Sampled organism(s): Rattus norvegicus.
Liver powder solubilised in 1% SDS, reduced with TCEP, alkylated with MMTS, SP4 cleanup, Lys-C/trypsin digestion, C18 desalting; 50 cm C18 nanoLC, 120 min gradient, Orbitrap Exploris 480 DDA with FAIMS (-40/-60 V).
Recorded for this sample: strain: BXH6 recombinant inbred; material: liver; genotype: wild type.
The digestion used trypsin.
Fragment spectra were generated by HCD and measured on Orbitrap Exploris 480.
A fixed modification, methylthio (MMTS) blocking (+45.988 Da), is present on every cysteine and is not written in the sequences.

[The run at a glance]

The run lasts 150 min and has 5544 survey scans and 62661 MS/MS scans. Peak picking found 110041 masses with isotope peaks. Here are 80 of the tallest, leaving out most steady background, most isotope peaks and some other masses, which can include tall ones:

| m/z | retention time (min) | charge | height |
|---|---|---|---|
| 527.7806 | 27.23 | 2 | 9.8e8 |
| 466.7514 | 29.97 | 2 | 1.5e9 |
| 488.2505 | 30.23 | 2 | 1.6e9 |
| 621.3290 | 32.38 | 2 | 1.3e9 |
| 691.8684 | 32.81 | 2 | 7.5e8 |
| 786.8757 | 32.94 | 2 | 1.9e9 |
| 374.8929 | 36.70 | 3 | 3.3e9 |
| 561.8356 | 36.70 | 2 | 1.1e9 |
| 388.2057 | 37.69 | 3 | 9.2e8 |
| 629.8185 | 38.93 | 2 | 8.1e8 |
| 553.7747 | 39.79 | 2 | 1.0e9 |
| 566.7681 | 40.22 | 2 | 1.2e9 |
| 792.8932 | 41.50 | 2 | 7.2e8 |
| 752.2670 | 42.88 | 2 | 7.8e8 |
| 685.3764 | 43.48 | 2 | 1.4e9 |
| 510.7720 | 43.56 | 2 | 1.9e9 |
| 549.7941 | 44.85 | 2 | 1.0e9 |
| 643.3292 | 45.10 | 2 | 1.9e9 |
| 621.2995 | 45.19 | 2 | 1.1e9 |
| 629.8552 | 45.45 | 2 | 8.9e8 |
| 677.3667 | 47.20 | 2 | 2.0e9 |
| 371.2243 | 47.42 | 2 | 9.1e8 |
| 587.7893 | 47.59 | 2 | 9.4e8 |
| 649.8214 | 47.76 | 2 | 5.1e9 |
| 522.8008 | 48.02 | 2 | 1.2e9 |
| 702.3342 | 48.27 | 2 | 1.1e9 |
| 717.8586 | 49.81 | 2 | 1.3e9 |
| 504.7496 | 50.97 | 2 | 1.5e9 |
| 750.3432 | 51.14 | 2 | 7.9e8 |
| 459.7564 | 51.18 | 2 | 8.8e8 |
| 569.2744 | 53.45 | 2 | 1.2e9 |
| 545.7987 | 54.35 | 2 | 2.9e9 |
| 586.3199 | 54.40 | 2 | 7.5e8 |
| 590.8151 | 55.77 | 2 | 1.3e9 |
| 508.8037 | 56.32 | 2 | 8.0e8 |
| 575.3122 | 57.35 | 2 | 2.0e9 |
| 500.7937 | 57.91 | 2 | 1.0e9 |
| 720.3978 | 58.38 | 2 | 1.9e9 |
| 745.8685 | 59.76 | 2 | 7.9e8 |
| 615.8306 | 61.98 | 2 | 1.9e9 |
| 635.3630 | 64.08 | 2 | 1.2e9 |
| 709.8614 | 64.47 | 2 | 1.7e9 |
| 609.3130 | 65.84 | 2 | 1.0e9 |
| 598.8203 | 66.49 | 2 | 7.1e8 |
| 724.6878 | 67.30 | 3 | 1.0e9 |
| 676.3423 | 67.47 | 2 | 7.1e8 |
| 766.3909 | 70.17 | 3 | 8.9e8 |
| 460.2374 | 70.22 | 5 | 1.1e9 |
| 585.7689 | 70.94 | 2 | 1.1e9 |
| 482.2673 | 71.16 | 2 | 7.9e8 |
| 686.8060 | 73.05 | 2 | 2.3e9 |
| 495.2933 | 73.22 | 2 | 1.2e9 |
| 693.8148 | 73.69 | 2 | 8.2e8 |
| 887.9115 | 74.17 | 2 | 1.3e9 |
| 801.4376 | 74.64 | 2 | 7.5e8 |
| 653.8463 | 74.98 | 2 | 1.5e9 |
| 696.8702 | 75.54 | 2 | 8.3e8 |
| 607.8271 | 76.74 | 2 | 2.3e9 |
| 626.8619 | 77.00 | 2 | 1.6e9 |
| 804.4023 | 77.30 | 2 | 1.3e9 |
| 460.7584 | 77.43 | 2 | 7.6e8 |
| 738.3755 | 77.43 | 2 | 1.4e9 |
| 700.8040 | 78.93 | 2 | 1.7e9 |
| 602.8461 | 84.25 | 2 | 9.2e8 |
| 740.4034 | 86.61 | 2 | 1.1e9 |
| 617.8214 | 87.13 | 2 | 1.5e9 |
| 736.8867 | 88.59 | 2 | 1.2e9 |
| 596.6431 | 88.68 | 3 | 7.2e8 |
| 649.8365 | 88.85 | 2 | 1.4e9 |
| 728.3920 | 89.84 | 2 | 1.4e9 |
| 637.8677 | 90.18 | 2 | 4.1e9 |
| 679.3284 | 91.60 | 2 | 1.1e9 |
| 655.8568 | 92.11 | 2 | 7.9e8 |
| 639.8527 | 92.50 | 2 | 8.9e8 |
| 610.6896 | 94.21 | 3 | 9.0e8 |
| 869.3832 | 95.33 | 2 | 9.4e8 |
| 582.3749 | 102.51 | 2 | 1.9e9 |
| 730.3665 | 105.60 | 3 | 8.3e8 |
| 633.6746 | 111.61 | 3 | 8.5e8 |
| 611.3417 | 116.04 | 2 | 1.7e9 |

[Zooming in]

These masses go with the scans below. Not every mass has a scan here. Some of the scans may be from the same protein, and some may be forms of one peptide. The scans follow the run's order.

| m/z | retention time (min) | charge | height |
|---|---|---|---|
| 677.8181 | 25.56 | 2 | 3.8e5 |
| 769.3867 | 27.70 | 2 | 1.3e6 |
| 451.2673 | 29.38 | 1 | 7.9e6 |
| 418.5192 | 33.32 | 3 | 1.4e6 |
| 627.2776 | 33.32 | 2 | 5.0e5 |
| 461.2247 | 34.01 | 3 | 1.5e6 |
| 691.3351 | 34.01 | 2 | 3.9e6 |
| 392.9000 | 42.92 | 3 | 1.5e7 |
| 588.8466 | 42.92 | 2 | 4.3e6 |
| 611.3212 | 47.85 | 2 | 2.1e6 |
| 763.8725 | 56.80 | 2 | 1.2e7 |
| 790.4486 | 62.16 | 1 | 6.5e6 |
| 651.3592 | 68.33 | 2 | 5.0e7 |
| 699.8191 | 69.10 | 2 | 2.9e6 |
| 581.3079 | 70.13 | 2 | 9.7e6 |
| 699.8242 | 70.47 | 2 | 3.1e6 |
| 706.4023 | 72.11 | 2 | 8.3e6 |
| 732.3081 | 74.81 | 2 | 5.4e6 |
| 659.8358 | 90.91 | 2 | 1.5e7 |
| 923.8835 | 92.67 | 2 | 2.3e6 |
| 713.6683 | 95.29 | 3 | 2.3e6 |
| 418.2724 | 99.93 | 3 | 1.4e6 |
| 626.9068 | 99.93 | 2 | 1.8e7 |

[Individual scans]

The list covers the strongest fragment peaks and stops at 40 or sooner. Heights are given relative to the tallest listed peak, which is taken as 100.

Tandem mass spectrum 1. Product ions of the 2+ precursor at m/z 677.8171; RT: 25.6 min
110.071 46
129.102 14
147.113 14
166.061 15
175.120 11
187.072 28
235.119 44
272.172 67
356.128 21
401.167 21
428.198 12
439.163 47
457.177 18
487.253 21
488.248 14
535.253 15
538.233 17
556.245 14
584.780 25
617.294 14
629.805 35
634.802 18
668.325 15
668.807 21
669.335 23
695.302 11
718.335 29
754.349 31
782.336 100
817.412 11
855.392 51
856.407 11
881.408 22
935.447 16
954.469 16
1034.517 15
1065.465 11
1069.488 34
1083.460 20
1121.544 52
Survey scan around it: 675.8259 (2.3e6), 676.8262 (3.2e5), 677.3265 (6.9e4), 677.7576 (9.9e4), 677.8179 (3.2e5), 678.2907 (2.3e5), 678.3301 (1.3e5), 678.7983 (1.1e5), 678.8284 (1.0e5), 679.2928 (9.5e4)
Best hit: GEVDVTHESEPR
Probability correct: 99%
Protein: Nudix hydrolase 15 (Nudt15, A0ABK0M5Z8)
Fragment assignments: 272.17 y2, 855.39 y7, 110.07 imm(H), 1069.49 y9, 754.35 y6, 187.07 b2, 584.78 y10++, 668.81 p-H2O++, 401.17 b4, 1083.46 b10, 954.47 y8, 535.25 y9++, 488.25 y4, 617.29 y5, 428.20 y7++, 175.12 y1, 1065.47 b10-H2O

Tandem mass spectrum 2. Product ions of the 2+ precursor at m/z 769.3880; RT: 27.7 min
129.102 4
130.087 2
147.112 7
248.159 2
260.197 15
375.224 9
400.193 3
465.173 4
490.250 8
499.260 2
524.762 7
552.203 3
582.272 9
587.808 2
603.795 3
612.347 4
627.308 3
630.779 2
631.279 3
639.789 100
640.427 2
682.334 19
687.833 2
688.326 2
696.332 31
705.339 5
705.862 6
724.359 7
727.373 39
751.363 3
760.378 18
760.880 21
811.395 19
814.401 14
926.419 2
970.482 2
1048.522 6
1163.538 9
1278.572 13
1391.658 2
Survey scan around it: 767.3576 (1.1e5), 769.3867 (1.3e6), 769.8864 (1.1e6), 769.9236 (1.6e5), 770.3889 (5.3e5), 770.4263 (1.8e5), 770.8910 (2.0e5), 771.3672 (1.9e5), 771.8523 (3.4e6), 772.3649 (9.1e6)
Best hit: RGGEVLDSPHDDIK
Probability correct: 99%
Protein: ATP-dependent clpX-like chaperone, mitochondrial (Clpx, Q5U2U0)
Fragment assignments: 639.79 b12++, 727.37 b7, 696.33 b13++, 760.88 p-H2O++ isotope, 682.33 y13-H2O++, 811.40 y7, 760.38 p-H2O++, 260.20 y2, 814.40 b8, 1278.57 b12, 375.22 y3, 582.27 b11++, 1163.54 b11, 490.25 y4, 724.36 y6, 524.76 b10++, 147.11 y1, 1048.52 b10, 612.35 b6, 129.10 y1-H2O, 465.17 int(PHDD), 627.31 y5, 400.19 b4, 631.28 b12-NH3++, 630.78 b12-H2O++, 499.26 b5, 926.42 y8, 130.09 y1-NH3, 1391.66 b13

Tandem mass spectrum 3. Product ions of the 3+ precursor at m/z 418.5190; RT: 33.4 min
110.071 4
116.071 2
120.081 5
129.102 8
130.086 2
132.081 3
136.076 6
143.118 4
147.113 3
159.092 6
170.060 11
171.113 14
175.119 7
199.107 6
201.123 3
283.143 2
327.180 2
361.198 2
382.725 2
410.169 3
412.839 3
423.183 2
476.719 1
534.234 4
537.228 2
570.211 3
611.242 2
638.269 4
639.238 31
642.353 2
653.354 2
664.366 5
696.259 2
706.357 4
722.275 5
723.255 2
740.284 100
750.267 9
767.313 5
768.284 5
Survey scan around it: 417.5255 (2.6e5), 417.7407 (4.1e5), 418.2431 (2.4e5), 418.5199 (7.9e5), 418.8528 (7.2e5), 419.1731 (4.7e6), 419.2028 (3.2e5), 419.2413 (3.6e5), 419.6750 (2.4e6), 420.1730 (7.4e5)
Best hit: WDGKETNCVR
Probability correct: 90%
Protein: Fatty acid-binding protein, brain (Fabp7, P55051)
Fragment assignments: 175.12 y1, 159.09 imm(W), 767.31 y6, 534.23 y9++, 638.27 y5, 412.84 p-NH3+++, 537.23 y4, 423.18 y3, 476.72 y8++

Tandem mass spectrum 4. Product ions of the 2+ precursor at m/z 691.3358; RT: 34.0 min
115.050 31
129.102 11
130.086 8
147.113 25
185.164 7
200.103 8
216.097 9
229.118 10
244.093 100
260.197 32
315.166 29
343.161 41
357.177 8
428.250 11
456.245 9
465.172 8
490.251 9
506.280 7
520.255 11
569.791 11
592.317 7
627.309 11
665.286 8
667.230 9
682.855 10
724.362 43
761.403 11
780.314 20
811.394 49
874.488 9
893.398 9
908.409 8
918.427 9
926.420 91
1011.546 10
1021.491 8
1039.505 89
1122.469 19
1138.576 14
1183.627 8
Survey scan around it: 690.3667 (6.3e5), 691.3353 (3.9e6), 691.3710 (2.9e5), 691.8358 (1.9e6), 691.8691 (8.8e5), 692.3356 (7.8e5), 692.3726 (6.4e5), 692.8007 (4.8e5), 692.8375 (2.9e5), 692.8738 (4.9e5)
Against scan 2, this peptide measures about 156.10 Da lighter. Recurring here: scan 2's y1, y2, y4, y5, y6, y7 and y8. Moved by the same mass: that scan's b4 to 244.09 (b3 here), b5 to 343.16 (b4 here), b6 to 456.25 (b5 here), b12 to 1122.47 (b11 here).
Best hit: GGEVLDSPHDDIK
Probability correct: 99%
Protein: ATP-dependent clpX-like chaperone, mitochondrial (Clpx, Q5U2U0)
Fragment assignments: 244.09 b3, 926.42 y8, 1039.51 y9, 811.39 y7, 724.36 y6, 343.16 b4, 260.20 y2, 115.05 b2, 315.17 a4, 147.11 y1, 1122.47 b11, 1138.58 y10, 520.26 y9++, 129.10 y1-H2O, 627.31 y5, 569.79 y10++, 428.25 a5, 229.12 int(EV), 216.10 a3, 490.25 y4, 456.25 b5, 130.09 y1-NH3, 465.17 int(PHDD), 1021.49 y9-H2O, 908.41 y8-H2O
Probably mixed in: AQTAHIVLEDGTK/2 at m/z 691.87, with 200.10 b2, 761.40 y7, 874.49 y8, 1011.55 y9, 1183.63 y11

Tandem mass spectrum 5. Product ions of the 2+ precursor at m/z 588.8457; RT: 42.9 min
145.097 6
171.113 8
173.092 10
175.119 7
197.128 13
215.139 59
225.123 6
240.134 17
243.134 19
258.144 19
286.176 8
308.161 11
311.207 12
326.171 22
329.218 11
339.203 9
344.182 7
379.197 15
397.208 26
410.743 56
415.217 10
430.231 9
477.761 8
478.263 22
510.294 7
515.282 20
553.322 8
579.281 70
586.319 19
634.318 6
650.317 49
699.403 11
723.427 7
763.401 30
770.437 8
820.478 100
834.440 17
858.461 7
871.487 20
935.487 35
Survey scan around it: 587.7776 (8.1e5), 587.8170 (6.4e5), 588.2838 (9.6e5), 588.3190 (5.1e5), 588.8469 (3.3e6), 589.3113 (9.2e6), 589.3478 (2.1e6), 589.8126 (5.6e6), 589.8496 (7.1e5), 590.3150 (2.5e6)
Best hit: IGSVPGIHQLR
Probability correct: 99%
Protein: ATP-dependent clpX-like chaperone, mitochondrial (Clpx, Q5U2U0)
Fragment assignments: 820.48 y7, 410.74 y7++, 258.14 b3, 240.13 b3-H2O, 339.20 b4-H2O, 553.32 y4, 171.11 b2, 723.43 y6, 175.12 y1
Probably mixed in: EITALAPSTM[Oxidation]K/2 at m/z 589.31, with 243.13 b2, 344.18 b3, 415.22 b4, 579.28 y5, 650.32 y6, 763.40 y7, 834.44 y8, 935.49 y9

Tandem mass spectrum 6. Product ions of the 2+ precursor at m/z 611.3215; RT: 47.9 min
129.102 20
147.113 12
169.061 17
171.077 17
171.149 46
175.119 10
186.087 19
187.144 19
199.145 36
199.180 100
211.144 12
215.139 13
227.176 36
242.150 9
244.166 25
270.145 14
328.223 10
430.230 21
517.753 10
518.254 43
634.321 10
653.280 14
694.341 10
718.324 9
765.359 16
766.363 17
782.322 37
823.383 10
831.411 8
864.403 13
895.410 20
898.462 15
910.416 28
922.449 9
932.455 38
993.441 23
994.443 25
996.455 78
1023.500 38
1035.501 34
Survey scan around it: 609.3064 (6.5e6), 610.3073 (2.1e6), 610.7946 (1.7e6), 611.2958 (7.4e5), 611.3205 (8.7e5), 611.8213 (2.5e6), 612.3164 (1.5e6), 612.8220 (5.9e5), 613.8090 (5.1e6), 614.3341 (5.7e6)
Best hit: VVLSEAYTDPK
Probability correct: 99%
Protein: Tumor necrosis factor receptor type 1-associated DEATH domain protein (Tradd, A0ABK0LCX6)
Fragment assignments: 171.15 a2, 1023.50 y9, 199.15 b2, 910.42 y8, 244.17 y2, 129.10 y1-H2O, 147.11 y1, 694.34 y6, 823.38 y7
Probably mixed in: LITLEEEM[Oxidation]TK/2 at m/z 611.82, with 227.18 b2, 328.22 b3, 653.28 y5, 782.32 y6, 895.41 y7, 996.46 y8

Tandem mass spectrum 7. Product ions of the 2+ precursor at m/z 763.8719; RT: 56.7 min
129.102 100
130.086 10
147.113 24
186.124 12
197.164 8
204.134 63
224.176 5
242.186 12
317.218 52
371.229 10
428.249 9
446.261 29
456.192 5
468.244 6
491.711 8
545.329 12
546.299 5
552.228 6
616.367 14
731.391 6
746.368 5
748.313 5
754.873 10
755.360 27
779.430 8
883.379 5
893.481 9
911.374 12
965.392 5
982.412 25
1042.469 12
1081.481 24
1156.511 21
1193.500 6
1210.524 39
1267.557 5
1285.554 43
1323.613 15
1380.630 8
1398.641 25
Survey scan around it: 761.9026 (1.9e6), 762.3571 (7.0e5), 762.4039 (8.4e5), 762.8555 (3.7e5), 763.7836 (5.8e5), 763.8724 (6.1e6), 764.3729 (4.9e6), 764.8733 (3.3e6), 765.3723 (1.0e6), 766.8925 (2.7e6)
Best hit: KLENCNYAVELGK
Probability correct: 50%
Alternative assignments: KIENCNYAVELGK, probability 50%
Protein: Plastin-3 (Pls3, Q63598)
Fragment assignments (first sequence): 129.10 y1-H2O, 204.13 y2, 317.22 y3, 1285.55 y11, 1210.52 b10, 446.26 y4, 755.36 p-NH3++, 1398.64 y12, 982.41 b8, 1081.48 b9, 147.11 y1, 1156.51 y10, 1323.61 b11, 616.37 y6, 1042.47 y9, 545.33 y5, 186.12 y2-H2O, 911.37 b7, 242.19 b2, 130.09 y1-NH3, 371.23 b3, 754.87 p-H2O++, 428.25 y4-H2O, 893.48 y8, 491.71 b8++, 779.43 y7, 1380.63 b12, 1193.50 b10-NH3, 468.24 b4-NH3, 748.31 b6, 456.19 b7++, 965.39 b8-NH3, 883.38 a7, 224.18 b2-H2O

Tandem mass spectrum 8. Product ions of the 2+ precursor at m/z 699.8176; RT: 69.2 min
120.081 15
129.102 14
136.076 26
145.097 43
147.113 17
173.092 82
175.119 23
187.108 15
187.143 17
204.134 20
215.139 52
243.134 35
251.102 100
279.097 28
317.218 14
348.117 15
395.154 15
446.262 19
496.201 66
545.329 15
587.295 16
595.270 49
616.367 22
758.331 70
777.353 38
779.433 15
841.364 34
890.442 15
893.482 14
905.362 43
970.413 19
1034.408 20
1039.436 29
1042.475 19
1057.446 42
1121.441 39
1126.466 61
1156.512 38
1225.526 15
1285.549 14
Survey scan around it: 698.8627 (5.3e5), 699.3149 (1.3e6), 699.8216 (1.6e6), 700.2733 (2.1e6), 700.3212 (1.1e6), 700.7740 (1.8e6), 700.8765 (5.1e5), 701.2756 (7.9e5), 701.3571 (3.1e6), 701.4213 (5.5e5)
Best hit: LENCNYAVELGK
Probability correct: 45%
Alternative assignments: IENCNYAVELGK, probability 45%
Protein: Plastin-3 (Pls3, Q63598)
Fragment assignments (first sequence): 215.14 a2, 1156.51 y10, 243.13 b2, 136.08 imm(Y), 616.37 y6, 204.13 y2, 1042.48 y9, 446.26 y4, 147.11 y1, 779.43 y7, 545.33 y5, 187.11 y2-NH3, 1285.55 y11, 317.22 y3, 129.10 y1-H2O
Probably mixed in: DYSEM[Oxidation]YVTCAR/2 at m/z 700.27, with 175.12 y1, 279.10 b2, 395.15 y3, 496.20 y4, 595.27 y5, 758.33 y6, 905.36 y7, 1034.41 y8, 1121.44 y9

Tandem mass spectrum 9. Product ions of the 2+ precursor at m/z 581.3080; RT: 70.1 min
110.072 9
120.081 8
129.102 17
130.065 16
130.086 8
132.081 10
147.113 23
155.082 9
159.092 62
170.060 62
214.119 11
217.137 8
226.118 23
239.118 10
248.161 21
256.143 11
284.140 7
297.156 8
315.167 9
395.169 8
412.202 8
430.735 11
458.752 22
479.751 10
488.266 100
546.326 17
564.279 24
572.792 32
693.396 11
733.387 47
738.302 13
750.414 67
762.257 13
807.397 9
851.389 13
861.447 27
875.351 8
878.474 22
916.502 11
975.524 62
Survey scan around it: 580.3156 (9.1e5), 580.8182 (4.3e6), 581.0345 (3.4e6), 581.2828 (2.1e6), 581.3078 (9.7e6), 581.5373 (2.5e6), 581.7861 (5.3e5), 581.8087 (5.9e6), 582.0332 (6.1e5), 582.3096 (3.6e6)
Best hit: WPQGFGQLTK
Probability correct: 99%
Protein: Lysosomal acid phosphatase (Acp2, P20611) (or a close relative)
Fragment assignments: 488.27 y9++, 750.41 y7, 159.09 imm(W), 975.52 y9, 733.39 y7-NH3, 572.79 p-NH3++, 861.45 y8-NH3, 147.11 y1, 226.12 int(PQ), 878.47 y8, 248.16 y2, 129.10 y1-H2O, 546.33 y5, 430.74 y8-H2O++, 256.14 a2, 693.40 y6, 479.75 y9-NH3++, 130.09 y1-NH3, 395.17 b3-NH3, 120.08 imm(F), 412.20 b3, 284.14 b2

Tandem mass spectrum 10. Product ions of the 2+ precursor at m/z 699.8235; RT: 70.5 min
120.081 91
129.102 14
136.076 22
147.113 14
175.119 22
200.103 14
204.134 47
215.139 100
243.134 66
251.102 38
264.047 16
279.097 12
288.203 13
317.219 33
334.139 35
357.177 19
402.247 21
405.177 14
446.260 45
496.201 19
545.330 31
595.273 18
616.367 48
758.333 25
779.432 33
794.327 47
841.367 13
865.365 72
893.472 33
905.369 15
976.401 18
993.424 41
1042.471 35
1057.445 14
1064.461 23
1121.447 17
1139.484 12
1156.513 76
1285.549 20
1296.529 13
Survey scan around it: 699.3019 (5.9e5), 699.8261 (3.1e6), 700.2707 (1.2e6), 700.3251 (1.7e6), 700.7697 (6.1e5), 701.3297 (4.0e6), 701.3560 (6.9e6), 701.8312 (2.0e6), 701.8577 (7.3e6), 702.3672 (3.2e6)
Best hit: LENCNYAVELGK
Probability correct: 50%
Alternative assignments: IENCNYAVELGK, probability 50%
Protein: Plastin-3 (Pls3, Q63598)
Fragment assignments (first sequence): 215.14 a2, 1156.51 y10, 243.13 b2, 616.37 y6, 204.13 y2, 446.26 y4, 1042.47 y9, 779.43 y7, 317.22 y3, 893.47 y8, 545.33 y5, 136.08 imm(Y), 1285.55 y11, 357.18 b3, 264.05 int(NC), 129.10 y1-H2O, 147.11 y1, 1139.48 y10-NH3

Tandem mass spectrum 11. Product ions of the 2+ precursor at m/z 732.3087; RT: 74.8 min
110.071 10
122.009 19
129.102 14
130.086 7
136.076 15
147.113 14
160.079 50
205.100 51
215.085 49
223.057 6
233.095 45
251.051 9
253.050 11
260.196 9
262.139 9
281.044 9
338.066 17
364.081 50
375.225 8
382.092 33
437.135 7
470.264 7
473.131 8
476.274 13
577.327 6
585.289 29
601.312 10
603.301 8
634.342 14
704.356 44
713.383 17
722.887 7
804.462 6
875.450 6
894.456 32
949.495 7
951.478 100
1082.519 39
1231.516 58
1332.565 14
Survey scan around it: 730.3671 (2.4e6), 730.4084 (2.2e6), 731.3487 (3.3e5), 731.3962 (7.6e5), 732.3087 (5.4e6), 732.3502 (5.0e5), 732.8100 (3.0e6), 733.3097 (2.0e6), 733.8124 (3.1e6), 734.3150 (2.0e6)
Best hit: MTCMGYPGTTLDK
Probability correct: 99%
Protein: Alpha-N-acetylgalactosaminidase (Naga, Q66H12)
Fragment assignments: 951.48 y9, 1231.52 y11, 205.10 a2, 364.08 b3-H2O, 215.09 b2-H2O, 233.10 b2, 1082.52 y10, 382.09 b3, 894.46 y8, 585.29 int(PGTTLD), 713.38 y7-H2O, 338.07 int(CMG), 136.08 imm(Y), 147.11 y1, 634.34 y6, 129.10 y1-H2O, 1332.57 y12, 476.27 y4, 253.05 int(CM-CO), 281.04 int(CM), 262.14 y2, 251.05 int(TC), 375.23 y3, 470.26 int(PGTTL), 130.09 y1-NH3, 223.06 int(TC-CO)

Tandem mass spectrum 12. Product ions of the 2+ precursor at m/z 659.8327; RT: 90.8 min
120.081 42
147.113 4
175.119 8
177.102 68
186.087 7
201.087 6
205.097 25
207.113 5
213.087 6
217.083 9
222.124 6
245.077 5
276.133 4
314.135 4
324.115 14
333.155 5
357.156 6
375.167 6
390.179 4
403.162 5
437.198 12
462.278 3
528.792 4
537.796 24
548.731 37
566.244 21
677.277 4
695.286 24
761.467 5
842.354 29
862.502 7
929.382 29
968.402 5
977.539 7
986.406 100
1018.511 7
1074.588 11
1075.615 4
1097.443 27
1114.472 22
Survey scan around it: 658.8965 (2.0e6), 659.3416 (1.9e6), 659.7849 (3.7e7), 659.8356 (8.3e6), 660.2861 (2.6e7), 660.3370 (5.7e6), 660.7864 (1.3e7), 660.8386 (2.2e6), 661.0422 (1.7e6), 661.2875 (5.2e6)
Best hit: DEPDTSLVALMK
Probability correct: 99%
Protein: Activator of 90 kDa heat shock protein ATPase homolog 1 (Ahsa1, M0R811)
Fragment assignments: 537.80 y10++, 324.12 b3-H2O, 1074.59 y10, 217.08 a2, 862.50 y8, 977.54 y9, 245.08 b2, 761.47 y7, 147.11 y1, 314.14 a3, 528.79 y10-H2O++, 462.28 y4
Probably mixed in: GFQGSFEELCR/2 at m/z 659.78, with 175.12 y1, 205.10 b2, 333.16 b3, 390.18 b4, 437.20 y3, 566.24 y4, 695.29 y5, 842.35 y6, 929.38 y7, 986.41 y8, 1114.47 y9

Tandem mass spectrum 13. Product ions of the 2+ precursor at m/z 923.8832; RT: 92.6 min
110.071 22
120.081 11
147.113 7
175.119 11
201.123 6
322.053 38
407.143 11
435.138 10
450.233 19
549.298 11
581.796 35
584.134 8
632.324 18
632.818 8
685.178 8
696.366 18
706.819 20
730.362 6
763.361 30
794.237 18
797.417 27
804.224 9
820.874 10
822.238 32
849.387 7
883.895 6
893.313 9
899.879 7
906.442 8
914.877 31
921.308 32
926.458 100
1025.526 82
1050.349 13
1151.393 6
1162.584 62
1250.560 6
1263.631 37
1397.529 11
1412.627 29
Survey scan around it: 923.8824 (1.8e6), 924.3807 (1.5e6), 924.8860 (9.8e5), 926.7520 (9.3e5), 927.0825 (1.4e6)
Best hit: CGDLCTHVETFVSSTR
Probability correct: 99%
Protein: ATP-dependent clpX-like chaperone, mitochondrial (Clpx, Q5U2U0)
Fragment assignments: 926.46 y8, 1025.53 y9, 1162.58 y10, 322.05 b3, 1263.63 y11, 581.80 y10++, 822.24 b7, 921.31 b8, 914.88 p-H2O++, 763.36 y13++, 1412.63 y12, 797.42 y7, 110.07 imm(H), 706.82 y12++, 450.23 y4, 696.37 y6, 632.32 y11++, 1050.35 b9, 549.30 y5, 175.12 y1, 407.14 a4, 1397.53 b12, 120.08 imm(F), 820.87 y14++, 435.14 b4, 804.22 b7-H2O, 893.31 a8, 685.18 b6, 584.13 b5, 849.39 y15++, 1151.39 b10

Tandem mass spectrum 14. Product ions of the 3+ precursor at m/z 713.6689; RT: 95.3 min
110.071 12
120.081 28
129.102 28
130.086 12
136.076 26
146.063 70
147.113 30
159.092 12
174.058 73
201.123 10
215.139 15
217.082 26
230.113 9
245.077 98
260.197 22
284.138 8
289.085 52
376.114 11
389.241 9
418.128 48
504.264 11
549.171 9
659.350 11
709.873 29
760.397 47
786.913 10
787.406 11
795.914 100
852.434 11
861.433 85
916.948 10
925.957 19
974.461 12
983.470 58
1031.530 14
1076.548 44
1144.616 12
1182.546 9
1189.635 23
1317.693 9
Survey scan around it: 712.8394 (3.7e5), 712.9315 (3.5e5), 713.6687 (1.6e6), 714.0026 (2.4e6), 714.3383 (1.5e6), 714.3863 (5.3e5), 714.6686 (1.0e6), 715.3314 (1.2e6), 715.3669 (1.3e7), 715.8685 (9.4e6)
Best hit: [Acetyl]-MDEMATTQISKDELDELK
Probability correct: 99%
Protein: Plastin-3 (Pls3, Q63598)
Fragment assignments: 795.91 y14++, 245.08 int(DE), 174.06 b1, 146.06 a1, 983.47 y17++, 289.09 b2, 418.13 b3, 760.40 y13++, 1076.55 y9, 147.11 y1, 709.87 y12++, 129.10 y1-H2O, 217.08 int(DE-CO), 1189.64 y10, 260.20 y2, 925.96 y16++, 974.46 y17-H2O++, 130.09 y1-NH3, 376.11 int(DEM), 787.41 y14-NH3++, 504.26 y4, 852.43 y15-H2O++, 659.35 y11++, 786.91 y14-H2O++, 916.95 y16-H2O++, 201.12 int(IS), 1317.69 y11, 549.17 b4, 389.24 y3, 230.11 int(TQ)

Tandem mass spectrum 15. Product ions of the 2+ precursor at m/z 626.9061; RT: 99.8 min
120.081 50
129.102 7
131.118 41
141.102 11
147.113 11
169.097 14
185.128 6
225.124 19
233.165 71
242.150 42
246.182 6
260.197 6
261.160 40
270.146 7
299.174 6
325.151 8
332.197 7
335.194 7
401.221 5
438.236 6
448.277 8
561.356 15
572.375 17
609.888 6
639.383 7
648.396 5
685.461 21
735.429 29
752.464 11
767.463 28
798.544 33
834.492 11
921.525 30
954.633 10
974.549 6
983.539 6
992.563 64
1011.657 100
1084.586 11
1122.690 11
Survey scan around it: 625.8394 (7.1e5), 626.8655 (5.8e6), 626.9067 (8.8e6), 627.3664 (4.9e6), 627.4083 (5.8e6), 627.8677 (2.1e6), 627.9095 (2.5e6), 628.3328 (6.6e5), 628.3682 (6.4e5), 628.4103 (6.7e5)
Best hit: LQGGVLLAQILK
Probability correct: 99%
Protein: Lysosomal acid phosphatase (Acp2, P20611)
Fragment assignments: 1011.66 y10, 242.15 b2, 798.54 y7, 685.46 y6, 225.12 b2-NH3, 572.38 y5, 752.46 b8, 1122.69 y11-NH3, 147.11 y1, 954.63 y9, 129.10 y1-H2O, 260.20 y2, 299.17 b3, 185.13 int(LA), 438.24 b5-NH3
Probably mixed in: FLASVSTVLTSK/2 at m/z 626.87, with 261.16 b2, 332.20 b3, 335.19 y3, 448.28 y4, 648.40 y6, 735.43 y7, 834.49 y8, 921.53 y9, 992.56 y10

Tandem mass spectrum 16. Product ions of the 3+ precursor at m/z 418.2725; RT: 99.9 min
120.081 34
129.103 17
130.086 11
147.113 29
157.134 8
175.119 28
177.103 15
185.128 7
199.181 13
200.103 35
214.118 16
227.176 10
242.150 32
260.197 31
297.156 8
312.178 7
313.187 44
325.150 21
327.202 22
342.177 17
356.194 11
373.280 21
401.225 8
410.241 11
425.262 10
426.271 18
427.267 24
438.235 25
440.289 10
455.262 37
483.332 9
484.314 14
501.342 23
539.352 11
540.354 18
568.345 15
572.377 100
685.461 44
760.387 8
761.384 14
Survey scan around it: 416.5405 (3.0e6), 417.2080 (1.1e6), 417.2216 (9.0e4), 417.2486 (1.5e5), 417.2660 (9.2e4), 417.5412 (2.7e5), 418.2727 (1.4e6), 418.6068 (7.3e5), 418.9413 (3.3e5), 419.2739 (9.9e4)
The same neutral mass as scan 15, in a different charge state and at about the same time. The peaks in common include scan 15's b2, y1, y2, y5 and y6.
Best hit: LQGGVLLAQILK
Probability correct: 99%
Protein: Lysosomal acid phosphatase (Acp2, P20611)
Fragment assignments: 572.38 y5, 313.19 int(LAQ), 685.46 y6, 455.26 b5, 200.10 int(AQ), 242.15 b2, 260.20 y2, 147.11 y1, 438.24 b5-NH3, 427.27 a5, 501.34 y4, 327.20 int(GGVL), 373.28 y3, 540.35 a6, 426.27 int(LLAQ), 342.18 int(QGGV), 129.10 y1-H2O, 214.12 int(GGV), 568.35 b6, 484.31 y4-NH3, 199.18 int(LL-CO), 130.09 y1-NH3, 356.19 b4, 227.18 int(LL), 483.33 y4-H2O, 157.13 int(LA-CO), 185.13 int(LA)

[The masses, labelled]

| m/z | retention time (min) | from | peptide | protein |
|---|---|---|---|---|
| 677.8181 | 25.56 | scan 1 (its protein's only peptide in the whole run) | GEVDVTHESEPR | Nudt15 (rests on one peptide) |
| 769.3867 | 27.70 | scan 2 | RGGEVLDSPHDDIK | Clpx |
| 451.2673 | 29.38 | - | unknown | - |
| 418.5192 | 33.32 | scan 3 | WDGKETNCVR | Fabp7 |
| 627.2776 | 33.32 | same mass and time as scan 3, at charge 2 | WDGKETNCVR | Fabp7 |
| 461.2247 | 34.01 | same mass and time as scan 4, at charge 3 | GGEVLDSPHDDIK | Clpx |
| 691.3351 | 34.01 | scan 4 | GGEVLDSPHDDIK | Clpx |
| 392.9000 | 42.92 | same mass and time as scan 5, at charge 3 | IGSVPGIHQLR | Clpx |
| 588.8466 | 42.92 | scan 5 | IGSVPGIHQLR | Clpx |
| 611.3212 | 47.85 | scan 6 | VVLSEAYTDPK | Tradd |
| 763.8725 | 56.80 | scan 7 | KLENCNYAVELGK (I or L uncertain) | Pls3 |
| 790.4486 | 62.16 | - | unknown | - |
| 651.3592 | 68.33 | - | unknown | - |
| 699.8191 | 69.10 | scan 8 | LENCNYAVELGK (I or L uncertain) | Pls3 |
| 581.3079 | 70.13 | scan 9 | WPQGFGQLTK | Acp2 (or a close relative) |
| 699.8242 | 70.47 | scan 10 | LENCNYAVELGK (I or L uncertain) | Pls3 |
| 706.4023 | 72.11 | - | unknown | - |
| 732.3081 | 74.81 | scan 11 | MTCMGYPGTTLDK | Naga |
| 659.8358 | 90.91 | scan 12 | DEPDTSLVALMK | Ahsa1 |
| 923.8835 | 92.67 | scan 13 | CGDLCTHVETFVSSTR | Clpx |
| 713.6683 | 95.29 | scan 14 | [Acetyl]-MDEMATTQISKDELDELK | Pls3 |
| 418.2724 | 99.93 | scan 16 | LQGGVLLAQILK | Acp2 |
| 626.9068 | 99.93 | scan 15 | LQGGVLLAQILK | Acp2 |

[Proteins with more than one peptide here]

- Scans 2, 4, 5 and 13: 4 peptides of ATP-dependent clpX-like chaperone, mitochondrial (Clpx, Q5U2U0). These scans cover residues 108-123, 270-283 and 363-373 of its 633 residues.
- Scans 7, 8, 10 and 14: 3 peptides of Plastin-3 (Pls3, Q63598). These scans cover residues 1-18 and 459-471 of its 630 residues.
- Scans 9, 15 and 16: 2 peptides of Lysosomal acid phosphatase (Acp2, P20611). These scans cover residues 61-70 and 255-266 of its 423 residues. 1 of the peptides could also come from a close relative.